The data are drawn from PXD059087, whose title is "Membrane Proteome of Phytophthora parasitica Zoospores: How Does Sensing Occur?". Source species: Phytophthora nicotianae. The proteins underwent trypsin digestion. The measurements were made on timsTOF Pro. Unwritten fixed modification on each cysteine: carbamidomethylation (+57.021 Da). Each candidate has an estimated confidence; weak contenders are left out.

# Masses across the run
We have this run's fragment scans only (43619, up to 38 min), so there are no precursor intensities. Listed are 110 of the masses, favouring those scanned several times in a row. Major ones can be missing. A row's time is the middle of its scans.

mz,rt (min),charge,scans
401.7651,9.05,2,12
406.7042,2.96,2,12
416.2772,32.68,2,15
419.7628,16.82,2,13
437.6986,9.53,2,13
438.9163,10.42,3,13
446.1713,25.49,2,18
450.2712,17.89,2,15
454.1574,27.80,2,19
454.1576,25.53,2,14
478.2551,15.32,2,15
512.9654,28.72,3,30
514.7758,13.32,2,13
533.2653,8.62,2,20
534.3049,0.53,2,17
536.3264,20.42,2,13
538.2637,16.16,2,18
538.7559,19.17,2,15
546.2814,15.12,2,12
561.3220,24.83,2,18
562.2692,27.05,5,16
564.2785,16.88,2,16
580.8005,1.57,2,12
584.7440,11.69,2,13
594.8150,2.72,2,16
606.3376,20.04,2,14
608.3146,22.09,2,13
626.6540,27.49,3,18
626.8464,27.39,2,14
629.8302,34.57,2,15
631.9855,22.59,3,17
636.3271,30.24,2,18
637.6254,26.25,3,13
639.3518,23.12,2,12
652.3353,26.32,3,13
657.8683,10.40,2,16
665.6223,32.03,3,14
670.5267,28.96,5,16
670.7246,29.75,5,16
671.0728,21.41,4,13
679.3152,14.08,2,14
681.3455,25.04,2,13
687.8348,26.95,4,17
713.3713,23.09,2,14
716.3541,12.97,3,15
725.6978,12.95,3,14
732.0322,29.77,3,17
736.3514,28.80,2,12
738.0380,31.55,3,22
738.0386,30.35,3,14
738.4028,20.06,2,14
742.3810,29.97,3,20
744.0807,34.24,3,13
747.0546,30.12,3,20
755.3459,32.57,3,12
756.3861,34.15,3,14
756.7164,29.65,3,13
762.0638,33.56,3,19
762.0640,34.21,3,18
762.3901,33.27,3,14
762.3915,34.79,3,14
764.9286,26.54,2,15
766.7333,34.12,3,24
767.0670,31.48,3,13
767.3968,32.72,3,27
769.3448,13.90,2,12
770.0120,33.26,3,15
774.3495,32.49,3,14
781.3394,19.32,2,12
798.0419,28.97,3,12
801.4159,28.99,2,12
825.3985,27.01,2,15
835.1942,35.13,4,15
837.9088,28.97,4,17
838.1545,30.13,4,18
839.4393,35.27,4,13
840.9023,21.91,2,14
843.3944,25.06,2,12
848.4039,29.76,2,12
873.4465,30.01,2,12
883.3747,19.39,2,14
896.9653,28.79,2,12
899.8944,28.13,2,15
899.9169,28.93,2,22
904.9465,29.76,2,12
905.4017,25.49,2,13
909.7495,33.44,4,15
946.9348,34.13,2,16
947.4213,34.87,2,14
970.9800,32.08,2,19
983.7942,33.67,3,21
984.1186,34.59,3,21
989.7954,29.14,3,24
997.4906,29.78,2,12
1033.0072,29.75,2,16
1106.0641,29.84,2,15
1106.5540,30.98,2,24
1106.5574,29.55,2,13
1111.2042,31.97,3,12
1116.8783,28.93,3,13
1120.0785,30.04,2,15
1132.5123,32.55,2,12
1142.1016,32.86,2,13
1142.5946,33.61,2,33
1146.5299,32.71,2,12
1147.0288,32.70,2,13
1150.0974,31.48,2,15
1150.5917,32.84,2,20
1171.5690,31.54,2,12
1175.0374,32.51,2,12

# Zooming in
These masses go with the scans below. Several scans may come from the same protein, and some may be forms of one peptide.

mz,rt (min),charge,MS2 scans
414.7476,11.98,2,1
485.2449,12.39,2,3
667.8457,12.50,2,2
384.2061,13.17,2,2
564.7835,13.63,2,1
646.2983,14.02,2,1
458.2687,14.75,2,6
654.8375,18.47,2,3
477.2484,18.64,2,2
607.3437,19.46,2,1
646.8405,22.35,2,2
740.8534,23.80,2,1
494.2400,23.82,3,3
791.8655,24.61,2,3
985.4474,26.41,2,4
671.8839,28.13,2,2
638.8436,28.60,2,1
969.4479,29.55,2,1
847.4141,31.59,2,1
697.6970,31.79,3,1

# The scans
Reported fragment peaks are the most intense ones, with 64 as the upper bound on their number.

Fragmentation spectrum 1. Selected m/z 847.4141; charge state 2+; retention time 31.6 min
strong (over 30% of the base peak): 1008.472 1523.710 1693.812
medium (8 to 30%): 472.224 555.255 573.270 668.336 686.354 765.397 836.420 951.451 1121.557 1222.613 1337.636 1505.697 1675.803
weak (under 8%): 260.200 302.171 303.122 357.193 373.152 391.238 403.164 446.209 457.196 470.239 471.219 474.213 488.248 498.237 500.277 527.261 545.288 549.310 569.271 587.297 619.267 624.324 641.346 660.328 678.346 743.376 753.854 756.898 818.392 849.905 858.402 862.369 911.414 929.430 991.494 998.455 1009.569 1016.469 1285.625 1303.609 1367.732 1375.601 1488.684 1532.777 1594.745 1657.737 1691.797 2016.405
Fragment annotation: y2 at 260.200 | y3 at 391.238 | y5 at 549.310 | y6 at 678.346 | y8 at 836.420 | y9 at 951.451 | y10 at 1008.472 | y11 at 1121.557 | y12 at 1222.613 | y13 at 1337.636 | y14 at 1523.710 | y15 at 1594.745 | b3 at 357.193 | b4 at 472.224 | b5 at 573.270 | b6 at 686.354 | b7 at 743.376 | b8 at 858.402 | b9 at 929.430 | b10 at 1016.469 | y14-H2O at 1505.697 | y14-NH3++ at 753.854 | b5-H2O at 555.255 | b6-H2O at 668.336 | b10-H2O at 998.455 | parent at 1693.812 | AWD internal at 373.152 | WDT internal at 403.164
Peptide: VAWDTIGDASESAMIK (prob. 0.99)
Protein: Cation-transporting P-type ATPase N-terminal domain-containing protein (L916_05273, W2JFA5)

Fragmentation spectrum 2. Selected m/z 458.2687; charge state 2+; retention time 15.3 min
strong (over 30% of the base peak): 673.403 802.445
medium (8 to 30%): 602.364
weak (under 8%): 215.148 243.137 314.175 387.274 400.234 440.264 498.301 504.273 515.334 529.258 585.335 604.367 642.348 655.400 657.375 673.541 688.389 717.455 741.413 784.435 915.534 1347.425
Fragment annotation: y3 at 387.274 | y4 at 515.334 | y5 at 602.364 | y6 at 673.403 | y7 at 802.445 | b2 at 243.137 | b3 at 314.175 | b5 at 529.258 | b6 at 642.348 | b7 at 741.413 | y4-NH3 at 498.301 | y5-NH3 at 585.335 | y6-H2O at 655.400 | y7-H2O at 784.435 | parent at 915.534
Peptide: IEASQLVR (prob. 0.99)
Protein: Cation-transporting P-type ATPase N-terminal domain-containing protein (L916_05273, W2JFA5)

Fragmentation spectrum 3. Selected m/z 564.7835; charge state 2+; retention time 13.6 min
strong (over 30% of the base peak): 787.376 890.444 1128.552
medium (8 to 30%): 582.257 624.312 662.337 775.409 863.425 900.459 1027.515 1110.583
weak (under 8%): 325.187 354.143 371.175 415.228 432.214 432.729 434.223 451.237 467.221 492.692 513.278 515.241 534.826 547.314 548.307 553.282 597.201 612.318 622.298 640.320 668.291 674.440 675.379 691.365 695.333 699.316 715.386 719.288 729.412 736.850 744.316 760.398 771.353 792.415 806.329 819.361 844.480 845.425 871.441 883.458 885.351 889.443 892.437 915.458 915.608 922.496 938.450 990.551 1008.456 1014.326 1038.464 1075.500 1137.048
Fragment annotation: y3 at 434.223 | y4 at 547.314 | y5 at 662.337 | y6 at 775.409 | y7 at 890.444 | y8 at 1027.515 | b3 at 354.143 | b4 at 467.221 | b5 at 582.257 | b6 at 695.333 | parent at 1128.552
Peptide: THDLDLVCR (prob. 0.99)
Protein: Serine/threonine-protein phosphatase (AM587_10003371, W2H9H6)

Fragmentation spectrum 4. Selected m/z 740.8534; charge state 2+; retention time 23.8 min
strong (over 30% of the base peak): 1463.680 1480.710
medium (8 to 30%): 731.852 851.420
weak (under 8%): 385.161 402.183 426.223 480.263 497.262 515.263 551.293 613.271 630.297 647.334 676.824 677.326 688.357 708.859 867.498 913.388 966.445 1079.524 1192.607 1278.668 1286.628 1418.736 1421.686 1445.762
Fragment annotation: y4 at 480.263 | y5 at 551.293 | y6 at 688.357 | y7 at 851.420 | y8 at 966.445 | y9 at 1079.524 | y10 at 1192.607 | y11++ at 676.824 | b3 at 402.183 | b4 at 515.263 | b5 at 630.297 | b3-NH3 at 385.161 | b4-H2O at 497.262 | b5-NH3 at 613.271 | b7-NH3 at 913.388 | parent-H2O++ at 731.852 | parent at 1480.710 | y11++ isotope at 677.326
Peptide: QCLLDYHAGFTR (prob. 0.99)
Protein: Cation-transporting P-type ATPase N-terminal domain-containing protein (L916_05273, W2JFA5)

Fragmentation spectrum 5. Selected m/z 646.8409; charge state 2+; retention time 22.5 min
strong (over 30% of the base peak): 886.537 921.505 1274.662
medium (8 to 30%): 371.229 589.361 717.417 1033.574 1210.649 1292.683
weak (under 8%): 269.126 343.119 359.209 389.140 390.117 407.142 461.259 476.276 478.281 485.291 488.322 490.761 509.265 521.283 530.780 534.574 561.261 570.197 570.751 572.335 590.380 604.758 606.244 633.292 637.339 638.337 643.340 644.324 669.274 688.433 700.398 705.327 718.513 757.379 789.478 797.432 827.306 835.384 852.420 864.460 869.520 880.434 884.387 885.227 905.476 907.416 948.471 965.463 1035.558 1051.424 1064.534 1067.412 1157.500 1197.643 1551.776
Fragment annotation: y4 at 488.322 | y5 at 589.361 | y6 at 688.433 | y7 at 789.478 | y8 at 886.537 | y9 at 1033.574 | b3 at 407.142 | y5-NH3 at 572.335 | y8-NH3 at 869.520 | b3-NH3 at 390.117 | parent-NH3++ at 638.337
Peptide: QMM(+15.99)PTVTTVIR (prob. 0.99)
Protein: Cation-transporting P-type ATPase N-terminal domain-containing protein (L916_05273, W2JFA5)

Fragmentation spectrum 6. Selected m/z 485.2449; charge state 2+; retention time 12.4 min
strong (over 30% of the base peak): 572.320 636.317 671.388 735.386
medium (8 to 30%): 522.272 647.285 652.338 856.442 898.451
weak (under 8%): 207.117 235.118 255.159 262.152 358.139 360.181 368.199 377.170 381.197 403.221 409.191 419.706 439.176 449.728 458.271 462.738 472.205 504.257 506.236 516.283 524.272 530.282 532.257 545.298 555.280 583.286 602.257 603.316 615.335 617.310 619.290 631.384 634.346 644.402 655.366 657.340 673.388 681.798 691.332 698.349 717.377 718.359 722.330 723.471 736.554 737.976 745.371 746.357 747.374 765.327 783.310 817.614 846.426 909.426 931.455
Fragment annotation: y2 at 262.152 | y3 at 409.191 | y4 at 522.272 | y5 at 636.317 | y6 at 735.386 | y6++ at 368.199 | y7 at 898.451 | y7++ at 449.728 | y4-H2O at 504.257 | y5-CH4SO at 572.320 | y5-NH3 at 619.290 | y6-CH4SO at 671.388 | y6-H2O at 717.377 | y6-NH3 at 718.359 | a2 at 207.117
Peptide: AYVNIM(+15.99)SR (prob. 0.99)
Protein: Cation-transporting P-type ATPase N-terminal domain-containing protein (L916_05273, W2JFA5)

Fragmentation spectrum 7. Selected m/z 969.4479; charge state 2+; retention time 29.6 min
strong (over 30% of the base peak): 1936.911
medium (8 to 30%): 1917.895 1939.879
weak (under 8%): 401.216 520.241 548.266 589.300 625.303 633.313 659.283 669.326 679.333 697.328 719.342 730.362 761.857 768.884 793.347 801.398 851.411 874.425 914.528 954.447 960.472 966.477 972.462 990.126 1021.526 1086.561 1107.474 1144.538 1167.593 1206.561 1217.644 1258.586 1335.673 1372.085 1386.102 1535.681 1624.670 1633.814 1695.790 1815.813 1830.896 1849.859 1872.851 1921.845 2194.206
Fragment annotation: y3 at 401.216 | y5 at 633.313 | y6 at 730.362 | y10 at 1144.538 | y11 at 1258.586 | b10 at 1107.474 | b11 at 1206.561 | b14 at 1535.681 | y15-NH3++ at 851.411
Peptide: CGTVFINGEEVPMTPER selected as M+2 (prob. 0.65); alternatively another sequence or form (prob. 0.35)
Protein: Cation-transporting P-type ATPase N-terminal domain-containing protein (L916_05273, W2JFA5), if the peptide is right

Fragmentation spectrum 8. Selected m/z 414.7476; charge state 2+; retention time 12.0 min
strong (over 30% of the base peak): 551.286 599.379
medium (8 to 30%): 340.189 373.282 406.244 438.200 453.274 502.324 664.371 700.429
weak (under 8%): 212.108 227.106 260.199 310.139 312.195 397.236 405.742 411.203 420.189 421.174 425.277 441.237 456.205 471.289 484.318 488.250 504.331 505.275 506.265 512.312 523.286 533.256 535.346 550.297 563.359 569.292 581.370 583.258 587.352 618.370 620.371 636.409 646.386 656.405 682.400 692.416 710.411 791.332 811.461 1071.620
Fragment annotation: y2 at 260.199 | y3 at 373.282 | y4 at 502.324 | y5 at 599.379 | y6 at 700.429 | b4 at 456.205 | b5 at 569.292 | y4-H2O at 484.318 | y5-H2O at 581.370 | y6-H2O at 682.400 | b3-NH3 at 310.139 | b4-H2O at 438.200 | b5-H2O at 551.286 | b6-H2O at 664.371 | parent-H2O++ at 405.742 | PEI internal at 340.189 | TPEI internal at 441.237 | PEII internal at 453.274
Peptide: QTPEIIK (prob. 0.98)
Protein: Cation-transporting P-type ATPase N-terminal domain-containing protein (L916_05273, W2JFA5)

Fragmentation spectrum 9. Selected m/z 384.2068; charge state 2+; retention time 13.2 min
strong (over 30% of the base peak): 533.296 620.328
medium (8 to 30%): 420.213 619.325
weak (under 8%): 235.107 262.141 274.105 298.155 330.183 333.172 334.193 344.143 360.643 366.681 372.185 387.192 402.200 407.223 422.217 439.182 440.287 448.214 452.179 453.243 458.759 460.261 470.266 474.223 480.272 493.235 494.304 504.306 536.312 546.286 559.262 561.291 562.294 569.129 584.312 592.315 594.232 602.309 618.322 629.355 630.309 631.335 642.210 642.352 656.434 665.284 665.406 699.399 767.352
Fragment annotation: y2 at 262.141 | y3 at 333.172 | y4 at 420.213 | y5 at 533.296 | y6 at 620.328 | b2 at 235.107 | y4-H2O at 402.200 | y6-H2O at 602.309 | b3-H2O at 330.183 | SAD internal at 274.105 | LSAD internal at 387.192
Peptide: FSLSADK (prob. 0.90)
Protein: Cation-transporting P-type ATPase N-terminal domain-containing protein (L916_05273, W2JFA5)

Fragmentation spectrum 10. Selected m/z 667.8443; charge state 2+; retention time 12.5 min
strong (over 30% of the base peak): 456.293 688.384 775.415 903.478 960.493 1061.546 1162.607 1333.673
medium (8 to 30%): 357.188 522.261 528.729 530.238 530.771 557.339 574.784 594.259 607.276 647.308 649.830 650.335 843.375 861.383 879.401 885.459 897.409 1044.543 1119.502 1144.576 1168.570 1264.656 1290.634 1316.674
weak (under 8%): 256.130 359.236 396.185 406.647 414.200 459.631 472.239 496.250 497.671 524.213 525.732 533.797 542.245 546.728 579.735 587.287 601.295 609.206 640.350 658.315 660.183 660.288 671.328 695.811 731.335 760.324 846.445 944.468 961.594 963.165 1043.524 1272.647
Fragment annotation: y3 at 359.236 | y4 at 456.293 | y5 at 557.339 | y6 at 688.384 | y7 at 775.415 | y8 at 903.478 | y9 at 960.493 | y10 at 1061.546 | y11 at 1162.607 | b7 at 647.308 | b9 at 879.401 | y8-H2O at 885.459 | y9-NH3++ at 472.239 | y10-H2O at 1043.524 | y10-H2O++ at 522.261 | y11-H2O at 1144.576 | b3-H2O at 256.130 | b5-H2O at 414.200 | b8-H2O at 760.324 | b9-H2O at 861.383
Peptide: ATTTGQSMTPIAR (prob. 0.99)
Protein: Cation-transporting P-type ATPase N-terminal domain-containing protein (L916_05273, W2JFA5)

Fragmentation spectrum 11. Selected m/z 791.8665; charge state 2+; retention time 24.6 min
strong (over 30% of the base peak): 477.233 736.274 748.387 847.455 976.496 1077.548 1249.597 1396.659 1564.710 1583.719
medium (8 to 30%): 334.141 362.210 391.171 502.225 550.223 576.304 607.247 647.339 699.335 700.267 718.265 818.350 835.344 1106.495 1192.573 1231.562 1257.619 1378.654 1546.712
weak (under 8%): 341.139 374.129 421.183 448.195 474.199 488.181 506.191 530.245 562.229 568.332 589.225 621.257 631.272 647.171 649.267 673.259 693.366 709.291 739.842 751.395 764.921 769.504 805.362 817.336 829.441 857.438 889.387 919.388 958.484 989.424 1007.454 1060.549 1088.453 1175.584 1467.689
Fragment annotation: y4 at 362.210 | y5 at 477.233 | y6 at 576.304 | y7 at 647.339 | y8 at 748.387 | y9 at 847.455 | y10 at 976.496 | y11 at 1077.548 | y12 at 1192.573 | y13 at 1249.597 | y14 at 1396.659 | y15 at 1467.689 | b3 at 334.141 | b5 at 506.191 | b6 at 607.247 | b7 at 736.274 | b8 at 835.344 | b11 at 1106.495 | y9-H2O at 829.441 | y10-H2O at 958.484 | y14-H2O at 1378.654 | b5-H2O at 488.181 | b6-H2O at 589.225 | b7-H2O at 718.265 | b8-H2O at 817.336 | b10-H2O at 989.424
Peptide: DAFGDTEVTAVDGTGK (prob. 0.99)
Protein: Cation-transporting P-type ATPase N-terminal domain-containing protein (L916_05273, W2JFA5)

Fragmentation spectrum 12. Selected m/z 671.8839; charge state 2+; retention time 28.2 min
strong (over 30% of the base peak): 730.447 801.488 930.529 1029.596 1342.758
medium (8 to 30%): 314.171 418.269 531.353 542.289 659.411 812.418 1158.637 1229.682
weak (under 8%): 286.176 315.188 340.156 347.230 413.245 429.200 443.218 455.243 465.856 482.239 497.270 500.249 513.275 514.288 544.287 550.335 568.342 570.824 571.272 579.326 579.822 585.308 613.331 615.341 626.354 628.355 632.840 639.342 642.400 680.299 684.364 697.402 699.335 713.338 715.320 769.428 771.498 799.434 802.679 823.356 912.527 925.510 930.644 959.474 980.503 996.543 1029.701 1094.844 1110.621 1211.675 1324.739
Fragment annotation: y3 at 347.230 | y4 at 418.269 | y5 at 531.353 | y6 at 659.411 | y7 at 730.447 | y8 at 801.488 | y9 at 930.529 | y10 at 1029.596 | y11 at 1158.637 | y11++ at 579.822 | y12 at 1229.682 | y12++ at 615.341 | b3 at 314.171 | b4 at 413.245 | b5 at 542.289 | b6 at 613.331 | b7 at 684.364 | b8 at 812.418 | b9 at 925.510 | b10 at 996.543 | y9-H2O at 912.527 | y11-H2O++ at 570.824 | y12-H2O at 1211.675 | a3 at 286.176 | a5 at 514.288 | parent at 1342.758 | AEVE internal at 429.200
Peptide: LAEVEAAQLALSK (prob. 0.99)
Protein: Cation-transporting P-type ATPase N-terminal domain-containing protein (L916_05273, W2JFA5)

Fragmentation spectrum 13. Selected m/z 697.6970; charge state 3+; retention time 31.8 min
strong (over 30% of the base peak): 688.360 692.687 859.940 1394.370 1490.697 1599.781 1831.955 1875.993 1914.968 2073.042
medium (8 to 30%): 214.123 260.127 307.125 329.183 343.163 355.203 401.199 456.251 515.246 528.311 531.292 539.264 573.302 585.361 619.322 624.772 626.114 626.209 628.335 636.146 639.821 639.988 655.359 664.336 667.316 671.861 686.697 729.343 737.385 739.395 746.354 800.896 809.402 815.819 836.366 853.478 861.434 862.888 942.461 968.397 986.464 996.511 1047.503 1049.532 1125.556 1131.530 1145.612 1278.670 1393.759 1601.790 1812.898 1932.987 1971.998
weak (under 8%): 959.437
Fragment annotation: y6 at 737.385 | y10 at 1145.612 | y10++ at 573.302 | y12++ at 688.360 | y14++ at 809.402 | y15++ at 859.940 | y16 at 1831.955 | y17 at 1932.987 | b3 at 260.127 | b10 at 1047.503 | y14-H2O at 1599.781 | y14-NH3++ at 800.896 | y17-H2O at 1914.968 | y18-H2O at 1971.998 | b4-H2O at 355.203 | b5-H2O at 456.251 | b17-H2O at 1812.898
Peptide: TGTLTQNVMTVAHVVYDNK (prob. 0.90)
Protein: Cation-transporting P-type ATPase N-terminal domain-containing protein (L916_05273, W2JFA5)

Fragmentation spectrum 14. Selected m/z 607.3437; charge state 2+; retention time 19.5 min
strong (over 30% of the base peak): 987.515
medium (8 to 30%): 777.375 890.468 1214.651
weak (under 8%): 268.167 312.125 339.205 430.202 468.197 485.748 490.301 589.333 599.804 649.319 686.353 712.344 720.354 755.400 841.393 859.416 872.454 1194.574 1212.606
Fragment annotation: y6 at 649.319 | y7 at 720.354 | y8 at 777.375 | y9 at 890.468 | y10 at 987.515 | y9-H2O at 872.454 | y10-NH3++ at 485.748 | PLG internal at 268.167 | PLGA internal at 339.205
Peptide: LIPLGATTGNEK (prob. 0.90)
Protein: Cation-transporting P-type ATPase N-terminal domain-containing protein (L916_05273, W2JFA5)

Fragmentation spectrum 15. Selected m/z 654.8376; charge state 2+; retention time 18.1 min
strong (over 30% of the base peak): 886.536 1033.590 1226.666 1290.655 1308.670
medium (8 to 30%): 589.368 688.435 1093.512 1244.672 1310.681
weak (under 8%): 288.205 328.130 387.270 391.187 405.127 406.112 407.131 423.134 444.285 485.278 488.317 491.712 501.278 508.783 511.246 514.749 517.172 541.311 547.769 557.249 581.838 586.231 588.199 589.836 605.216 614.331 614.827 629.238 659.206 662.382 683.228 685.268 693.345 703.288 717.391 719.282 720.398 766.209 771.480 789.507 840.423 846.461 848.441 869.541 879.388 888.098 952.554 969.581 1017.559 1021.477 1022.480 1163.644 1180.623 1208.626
Relative to scan 5, this peptide measures about 15.99 Da heavier. The peaks in common include that scan's y4, y5, y6, y8 and y9. Shifted by that mass: that scan's b3 to 423.134.
Fragment annotation: y2 at 288.205 | y3 at 387.270 | y4 at 488.317 | y5 at 589.368 | y6 at 688.435 | y8 at 886.536 | y9 at 1033.590 | y10 at 1180.623 | b3 at 423.134 | b9 at 1021.477 | y7-H2O at 771.480 | y9-NH3++ at 508.783 | b3-H2O at 405.127 | b3-NH3 at 406.112 | b6-NH3 at 703.288 | parent at 1308.670 | b9 isotope at 1022.480
Peptide: QM(+15.99)M(+15.99)PTVTTVIR (prob. 0.99)
Protein: Cation-transporting P-type ATPase N-terminal domain-containing protein (L916_05273, W2JFA5)

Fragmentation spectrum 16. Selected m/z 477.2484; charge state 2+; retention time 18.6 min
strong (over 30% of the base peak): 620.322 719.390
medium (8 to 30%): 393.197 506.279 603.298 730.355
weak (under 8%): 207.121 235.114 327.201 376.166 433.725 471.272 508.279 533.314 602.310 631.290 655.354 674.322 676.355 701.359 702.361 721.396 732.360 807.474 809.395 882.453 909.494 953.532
Compared with scan 6, this peptide measures about 15.99 Da lighter. Shifted by that mass: scan 6's y3 to 393.197, y4 to 506.279, y5 to 620.322, y6 to 719.390, y7 to 882.453.
Fragment annotation: y3 at 393.197 | y4 at 506.279 | y5 at 620.322 | y6 at 719.390 | y7 at 882.453 | y3-NH3 at 376.166 | y5-H2O at 602.310 | y5-NH3 at 603.298 | y6-NH3 at 702.361
Peptide: AYVNIMSR (prob. 0.99)
Protein: Cation-transporting P-type ATPase N-terminal domain-containing protein (L916_05273, W2JFA5)

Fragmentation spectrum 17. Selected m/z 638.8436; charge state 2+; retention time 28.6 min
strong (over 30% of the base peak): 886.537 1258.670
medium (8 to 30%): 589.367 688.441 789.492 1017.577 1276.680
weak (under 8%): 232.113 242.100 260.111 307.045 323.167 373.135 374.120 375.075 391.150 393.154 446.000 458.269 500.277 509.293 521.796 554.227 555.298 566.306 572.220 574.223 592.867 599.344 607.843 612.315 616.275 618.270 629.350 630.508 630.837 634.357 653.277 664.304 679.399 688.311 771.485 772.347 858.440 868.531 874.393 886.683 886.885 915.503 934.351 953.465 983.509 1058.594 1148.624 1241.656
Compared with scan 5, this peptide measures about 15.99 Da lighter. The peaks in common include that scan's y5, y6, y7 and y8. Shifted by that mass: scan 5's b3 to 391.150, y9 to 1017.577.
Fragment annotation: y5 at 589.367 | y6 at 688.441 | y7 at 789.492 | y8 at 886.537 | y9 at 1017.577 | y9++ at 509.293 | y10 at 1148.624 | b2 at 260.111 | b3 at 391.150 | b6 at 688.311 | y7-H2O at 771.485 | y8-H2O at 868.531 | y9-H2O++ at 500.277 | y10-NH3++ at 566.306 | b2-H2O at 242.100 | b3-H2O at 373.135 | b3-NH3 at 374.120 | b5-NH3 at 572.220 | b7-NH3 at 772.347 | a2 at 232.113 | parent at 1276.680 | PTVTTV internal at 599.344
Peptide: QMMPTVTTVIR (prob. 0.99)
Protein: Cation-transporting P-type ATPase N-terminal domain-containing protein (L916_05273, W2JFA5)

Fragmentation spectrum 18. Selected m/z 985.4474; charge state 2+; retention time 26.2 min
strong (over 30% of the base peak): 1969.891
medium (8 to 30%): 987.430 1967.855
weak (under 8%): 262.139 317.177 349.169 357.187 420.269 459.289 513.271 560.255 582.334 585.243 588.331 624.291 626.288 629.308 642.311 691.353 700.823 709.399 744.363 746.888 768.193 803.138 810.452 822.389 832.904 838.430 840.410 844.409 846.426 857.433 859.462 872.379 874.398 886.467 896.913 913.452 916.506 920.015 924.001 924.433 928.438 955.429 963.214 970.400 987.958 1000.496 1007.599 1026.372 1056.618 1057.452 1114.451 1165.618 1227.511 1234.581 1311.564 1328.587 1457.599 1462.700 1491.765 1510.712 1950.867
Fragment annotation: y2 at 262.139 | y3 at 349.169 | y8 at 970.400 | y10 at 1114.451 | y11 at 1227.511 | y12 at 1328.587 | y13 at 1457.599 | y17++ at 928.438 | b5 at 513.271 | b6 at 642.311 | b9 at 913.452 | b10 at 1000.496 | y12-NH3 at 1311.564 | b6-H2O at 624.291 | b8-H2O at 838.430 | parent at 1969.891
Peptide: NLEGVETLGSTSCICSDK (prob. 0.99)
Protein: Cation-transporting P-type ATPase N-terminal domain-containing protein (L916_05273, W2JFA5)

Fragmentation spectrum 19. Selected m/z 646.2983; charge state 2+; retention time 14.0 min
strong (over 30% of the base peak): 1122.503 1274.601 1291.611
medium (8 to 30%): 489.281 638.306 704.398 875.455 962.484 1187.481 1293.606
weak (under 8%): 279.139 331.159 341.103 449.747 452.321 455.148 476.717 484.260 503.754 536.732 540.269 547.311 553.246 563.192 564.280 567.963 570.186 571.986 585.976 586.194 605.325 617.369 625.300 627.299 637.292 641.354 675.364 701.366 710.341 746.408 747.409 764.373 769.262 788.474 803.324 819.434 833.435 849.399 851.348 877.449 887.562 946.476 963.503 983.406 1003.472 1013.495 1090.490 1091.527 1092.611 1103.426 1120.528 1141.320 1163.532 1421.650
Fragment annotation: y2 at 279.139 | y4 at 489.281 | y5 at 617.369 | y6 at 704.398 | y7 at 819.434 | y10 at 1163.532 | b7 at 803.324 | b4-H2O at 455.148 | b5-H2O at 570.186 | parent-H2O++ at 637.292
Peptide: QDNDDSKPLLM(+15.99) (prob. 0.80); alternatively another sequence or form (prob. 0.20)
Protein: Cation-transporting P-type ATPase N-terminal domain-containing protein (L916_05273, W2JFA5), if the peptide is right

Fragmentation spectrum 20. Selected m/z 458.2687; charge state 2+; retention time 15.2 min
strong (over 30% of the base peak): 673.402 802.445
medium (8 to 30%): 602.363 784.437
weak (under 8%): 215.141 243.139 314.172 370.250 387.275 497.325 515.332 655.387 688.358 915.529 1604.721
Same precursor as scan 2 and at about the same time. Shared peaks include that scan's b3, y3, y4, y5, y6 and y7.
Fragment annotation: y3 at 387.275 | y4 at 515.332 | y5 at 602.363 | y6 at 673.402 | y7 at 802.445 | b3 at 314.172 | y3-NH3 at 370.250 | y4-H2O at 497.325 | y6-H2O at 655.387 | y7-H2O at 784.437 | a2 at 215.141 | parent at 915.529
Peptide: IEASQLVR (prob. 0.99)
Protein: Cation-transporting P-type ATPase N-terminal domain-containing protein (L916_05273, W2JFA5)

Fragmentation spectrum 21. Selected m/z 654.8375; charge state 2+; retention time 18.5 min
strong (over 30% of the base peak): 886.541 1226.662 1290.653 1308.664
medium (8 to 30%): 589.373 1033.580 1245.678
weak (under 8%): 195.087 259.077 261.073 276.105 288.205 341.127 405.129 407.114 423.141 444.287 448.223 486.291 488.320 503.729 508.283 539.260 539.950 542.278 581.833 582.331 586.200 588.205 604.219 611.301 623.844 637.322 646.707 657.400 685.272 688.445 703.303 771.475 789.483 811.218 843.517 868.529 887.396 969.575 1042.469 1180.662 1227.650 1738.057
The same precursor as scan 15 and at about the same time. Shared peaks include that scan's b3, y2, y4, y5, y6, y8 and y9.
Fragment annotation: y2 at 288.205 | y4 at 488.320 | y5 at 589.373 | y6 at 688.445 | y7 at 789.483 | y8 at 886.541 | y9 at 1033.580 | b2 at 276.105 | b3 at 423.141 | y7-H2O at 771.475 | y8-H2O at 868.529 | y9-CH4SO at 969.575 | y9-H2O++ at 508.283 | b2-NH3 at 259.077 | b3-H2O at 405.129 | b5-NH3 at 604.219
Peptide: QM(+15.99)M(+15.99)PTVTTVIR (prob. 0.99)
Protein: Cation-transporting P-type ATPase N-terminal domain-containing protein (L916_05273, W2JFA5)

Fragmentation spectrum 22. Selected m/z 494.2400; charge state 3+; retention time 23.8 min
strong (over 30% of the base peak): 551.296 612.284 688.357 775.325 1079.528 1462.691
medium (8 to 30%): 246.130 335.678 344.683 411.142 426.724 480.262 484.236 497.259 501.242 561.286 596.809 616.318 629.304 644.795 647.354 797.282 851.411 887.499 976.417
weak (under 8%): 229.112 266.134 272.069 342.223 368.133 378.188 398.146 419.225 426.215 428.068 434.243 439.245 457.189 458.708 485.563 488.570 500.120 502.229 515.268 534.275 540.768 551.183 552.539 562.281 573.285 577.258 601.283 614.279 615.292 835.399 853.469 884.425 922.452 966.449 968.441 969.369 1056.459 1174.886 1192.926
Same neutral mass as scan 4, in a different charge state and at about the same time. Shared peaks include scan 4's b4, y4, y5, y6, y7, y8 and y9.
Fragment annotation: y4 at 480.262 | y5 at 551.296 | y6 at 688.357 | y6++ at 344.683 | y7 at 851.411 | y7++ at 426.215 | y8 at 966.449 | y9 at 1079.528 | y10++ at 596.809 | b4 at 515.268 | y5-NH3 at 534.275 | y6-H2O++ at 335.678 | b2-NH3 at 272.069 | b4-H2O at 497.259 | b5-H2O at 612.284 | b11-H2O++ at 644.795 | parent-NH3+++ at 488.570
Peptide: QCLLDYHAGFTR (prob. 0.99)
Protein: Cation-transporting P-type ATPase N-terminal domain-containing protein (L916_05273, W2JFA5)

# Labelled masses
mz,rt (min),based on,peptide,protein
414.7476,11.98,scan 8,QTPEIIK,Cation-transporting P-type ATPase N-terminal domain-containing protein (W2JFA5)
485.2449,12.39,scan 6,AYVNIM(+15.99)SR,Cation-transporting P-type ATPase N-terminal domain-containing protein (W2JFA5)
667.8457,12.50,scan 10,ATTTGQSMTPIAR,Cation-transporting P-type ATPase N-terminal domain-containing protein (W2JFA5)
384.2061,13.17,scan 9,FSLSADK,Cation-transporting P-type ATPase N-terminal domain-containing protein (W2JFA5)
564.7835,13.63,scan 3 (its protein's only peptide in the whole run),THDLDLVCR,Serine/threonine-protein phosphatase (W2H9H6) (rests on one peptide)
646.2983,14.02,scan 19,QDNDDSKPLLM(+15.99) (uncertain),"Cation-transporting P-type ATPase N-terminal domain-containing protein (W2JFA5), if the peptide is right"
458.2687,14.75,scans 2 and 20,IEASQLVR,Cation-transporting P-type ATPase N-terminal domain-containing protein (W2JFA5)
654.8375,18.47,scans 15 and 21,QM(+15.99)M(+15.99)PTVTTVIR,Cation-transporting P-type ATPase N-terminal domain-containing protein (W2JFA5)
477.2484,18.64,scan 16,AYVNIMSR,Cation-transporting P-type ATPase N-terminal domain-containing protein (W2JFA5)
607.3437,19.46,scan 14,LIPLGATTGNEK,Cation-transporting P-type ATPase N-terminal domain-containing protein (W2JFA5)
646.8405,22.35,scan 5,QMM(+15.99)PTVTTVIR,Cation-transporting P-type ATPase N-terminal domain-containing protein (W2JFA5)
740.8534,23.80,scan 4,QCLLDYHAGFTR,Cation-transporting P-type ATPase N-terminal domain-containing protein (W2JFA5)
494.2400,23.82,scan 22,QCLLDYHAGFTR,Cation-transporting P-type ATPase N-terminal domain-containing protein (W2JFA5)
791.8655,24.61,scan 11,DAFGDTEVTAVDGTGK,Cation-transporting P-type ATPase N-terminal domain-containing protein (W2JFA5)
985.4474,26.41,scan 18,NLEGVETLGSTSCICSDK,Cation-transporting P-type ATPase N-terminal domain-containing protein (W2JFA5)
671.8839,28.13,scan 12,LAEVEAAQLALSK,Cation-transporting P-type ATPase N-terminal domain-containing protein (W2JFA5)
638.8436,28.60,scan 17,QMMPTVTTVIR,Cation-transporting P-type ATPase N-terminal domain-containing protein (W2JFA5)
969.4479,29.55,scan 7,CGTVFINGEEVPMTPER selected as M+2 (uncertain),"Cation-transporting P-type ATPase N-terminal domain-containing protein (W2JFA5), if the peptide is right"
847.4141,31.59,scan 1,VAWDTIGDASESAMIK,Cation-transporting P-type ATPase N-terminal domain-containing protein (W2JFA5)
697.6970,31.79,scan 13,TGTLTQNVMTVAHVVYDNK,Cation-transporting P-type ATPase N-terminal domain-containing protein (W2JFA5)

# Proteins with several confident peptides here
- Scans 1, 2, 4, 5, 6, 8, 9, 10, 11, 12, 13, 14, 15, 16, 17, 18, 20, 21 and 22: 13 peptides of Cation-transporting P-type ATPase N-terminal domain-containing protein (L916_05273, W2JFA5). These scans cover residues 96-102, 168-178, 185-192, 280-292, 366-402, 477-492, 568-580, 974-985, 1138-1153, 1159-1165, 1189-1200 and 1207-1214 of its 1343 residues. Scans 7 and 19 may belong here too.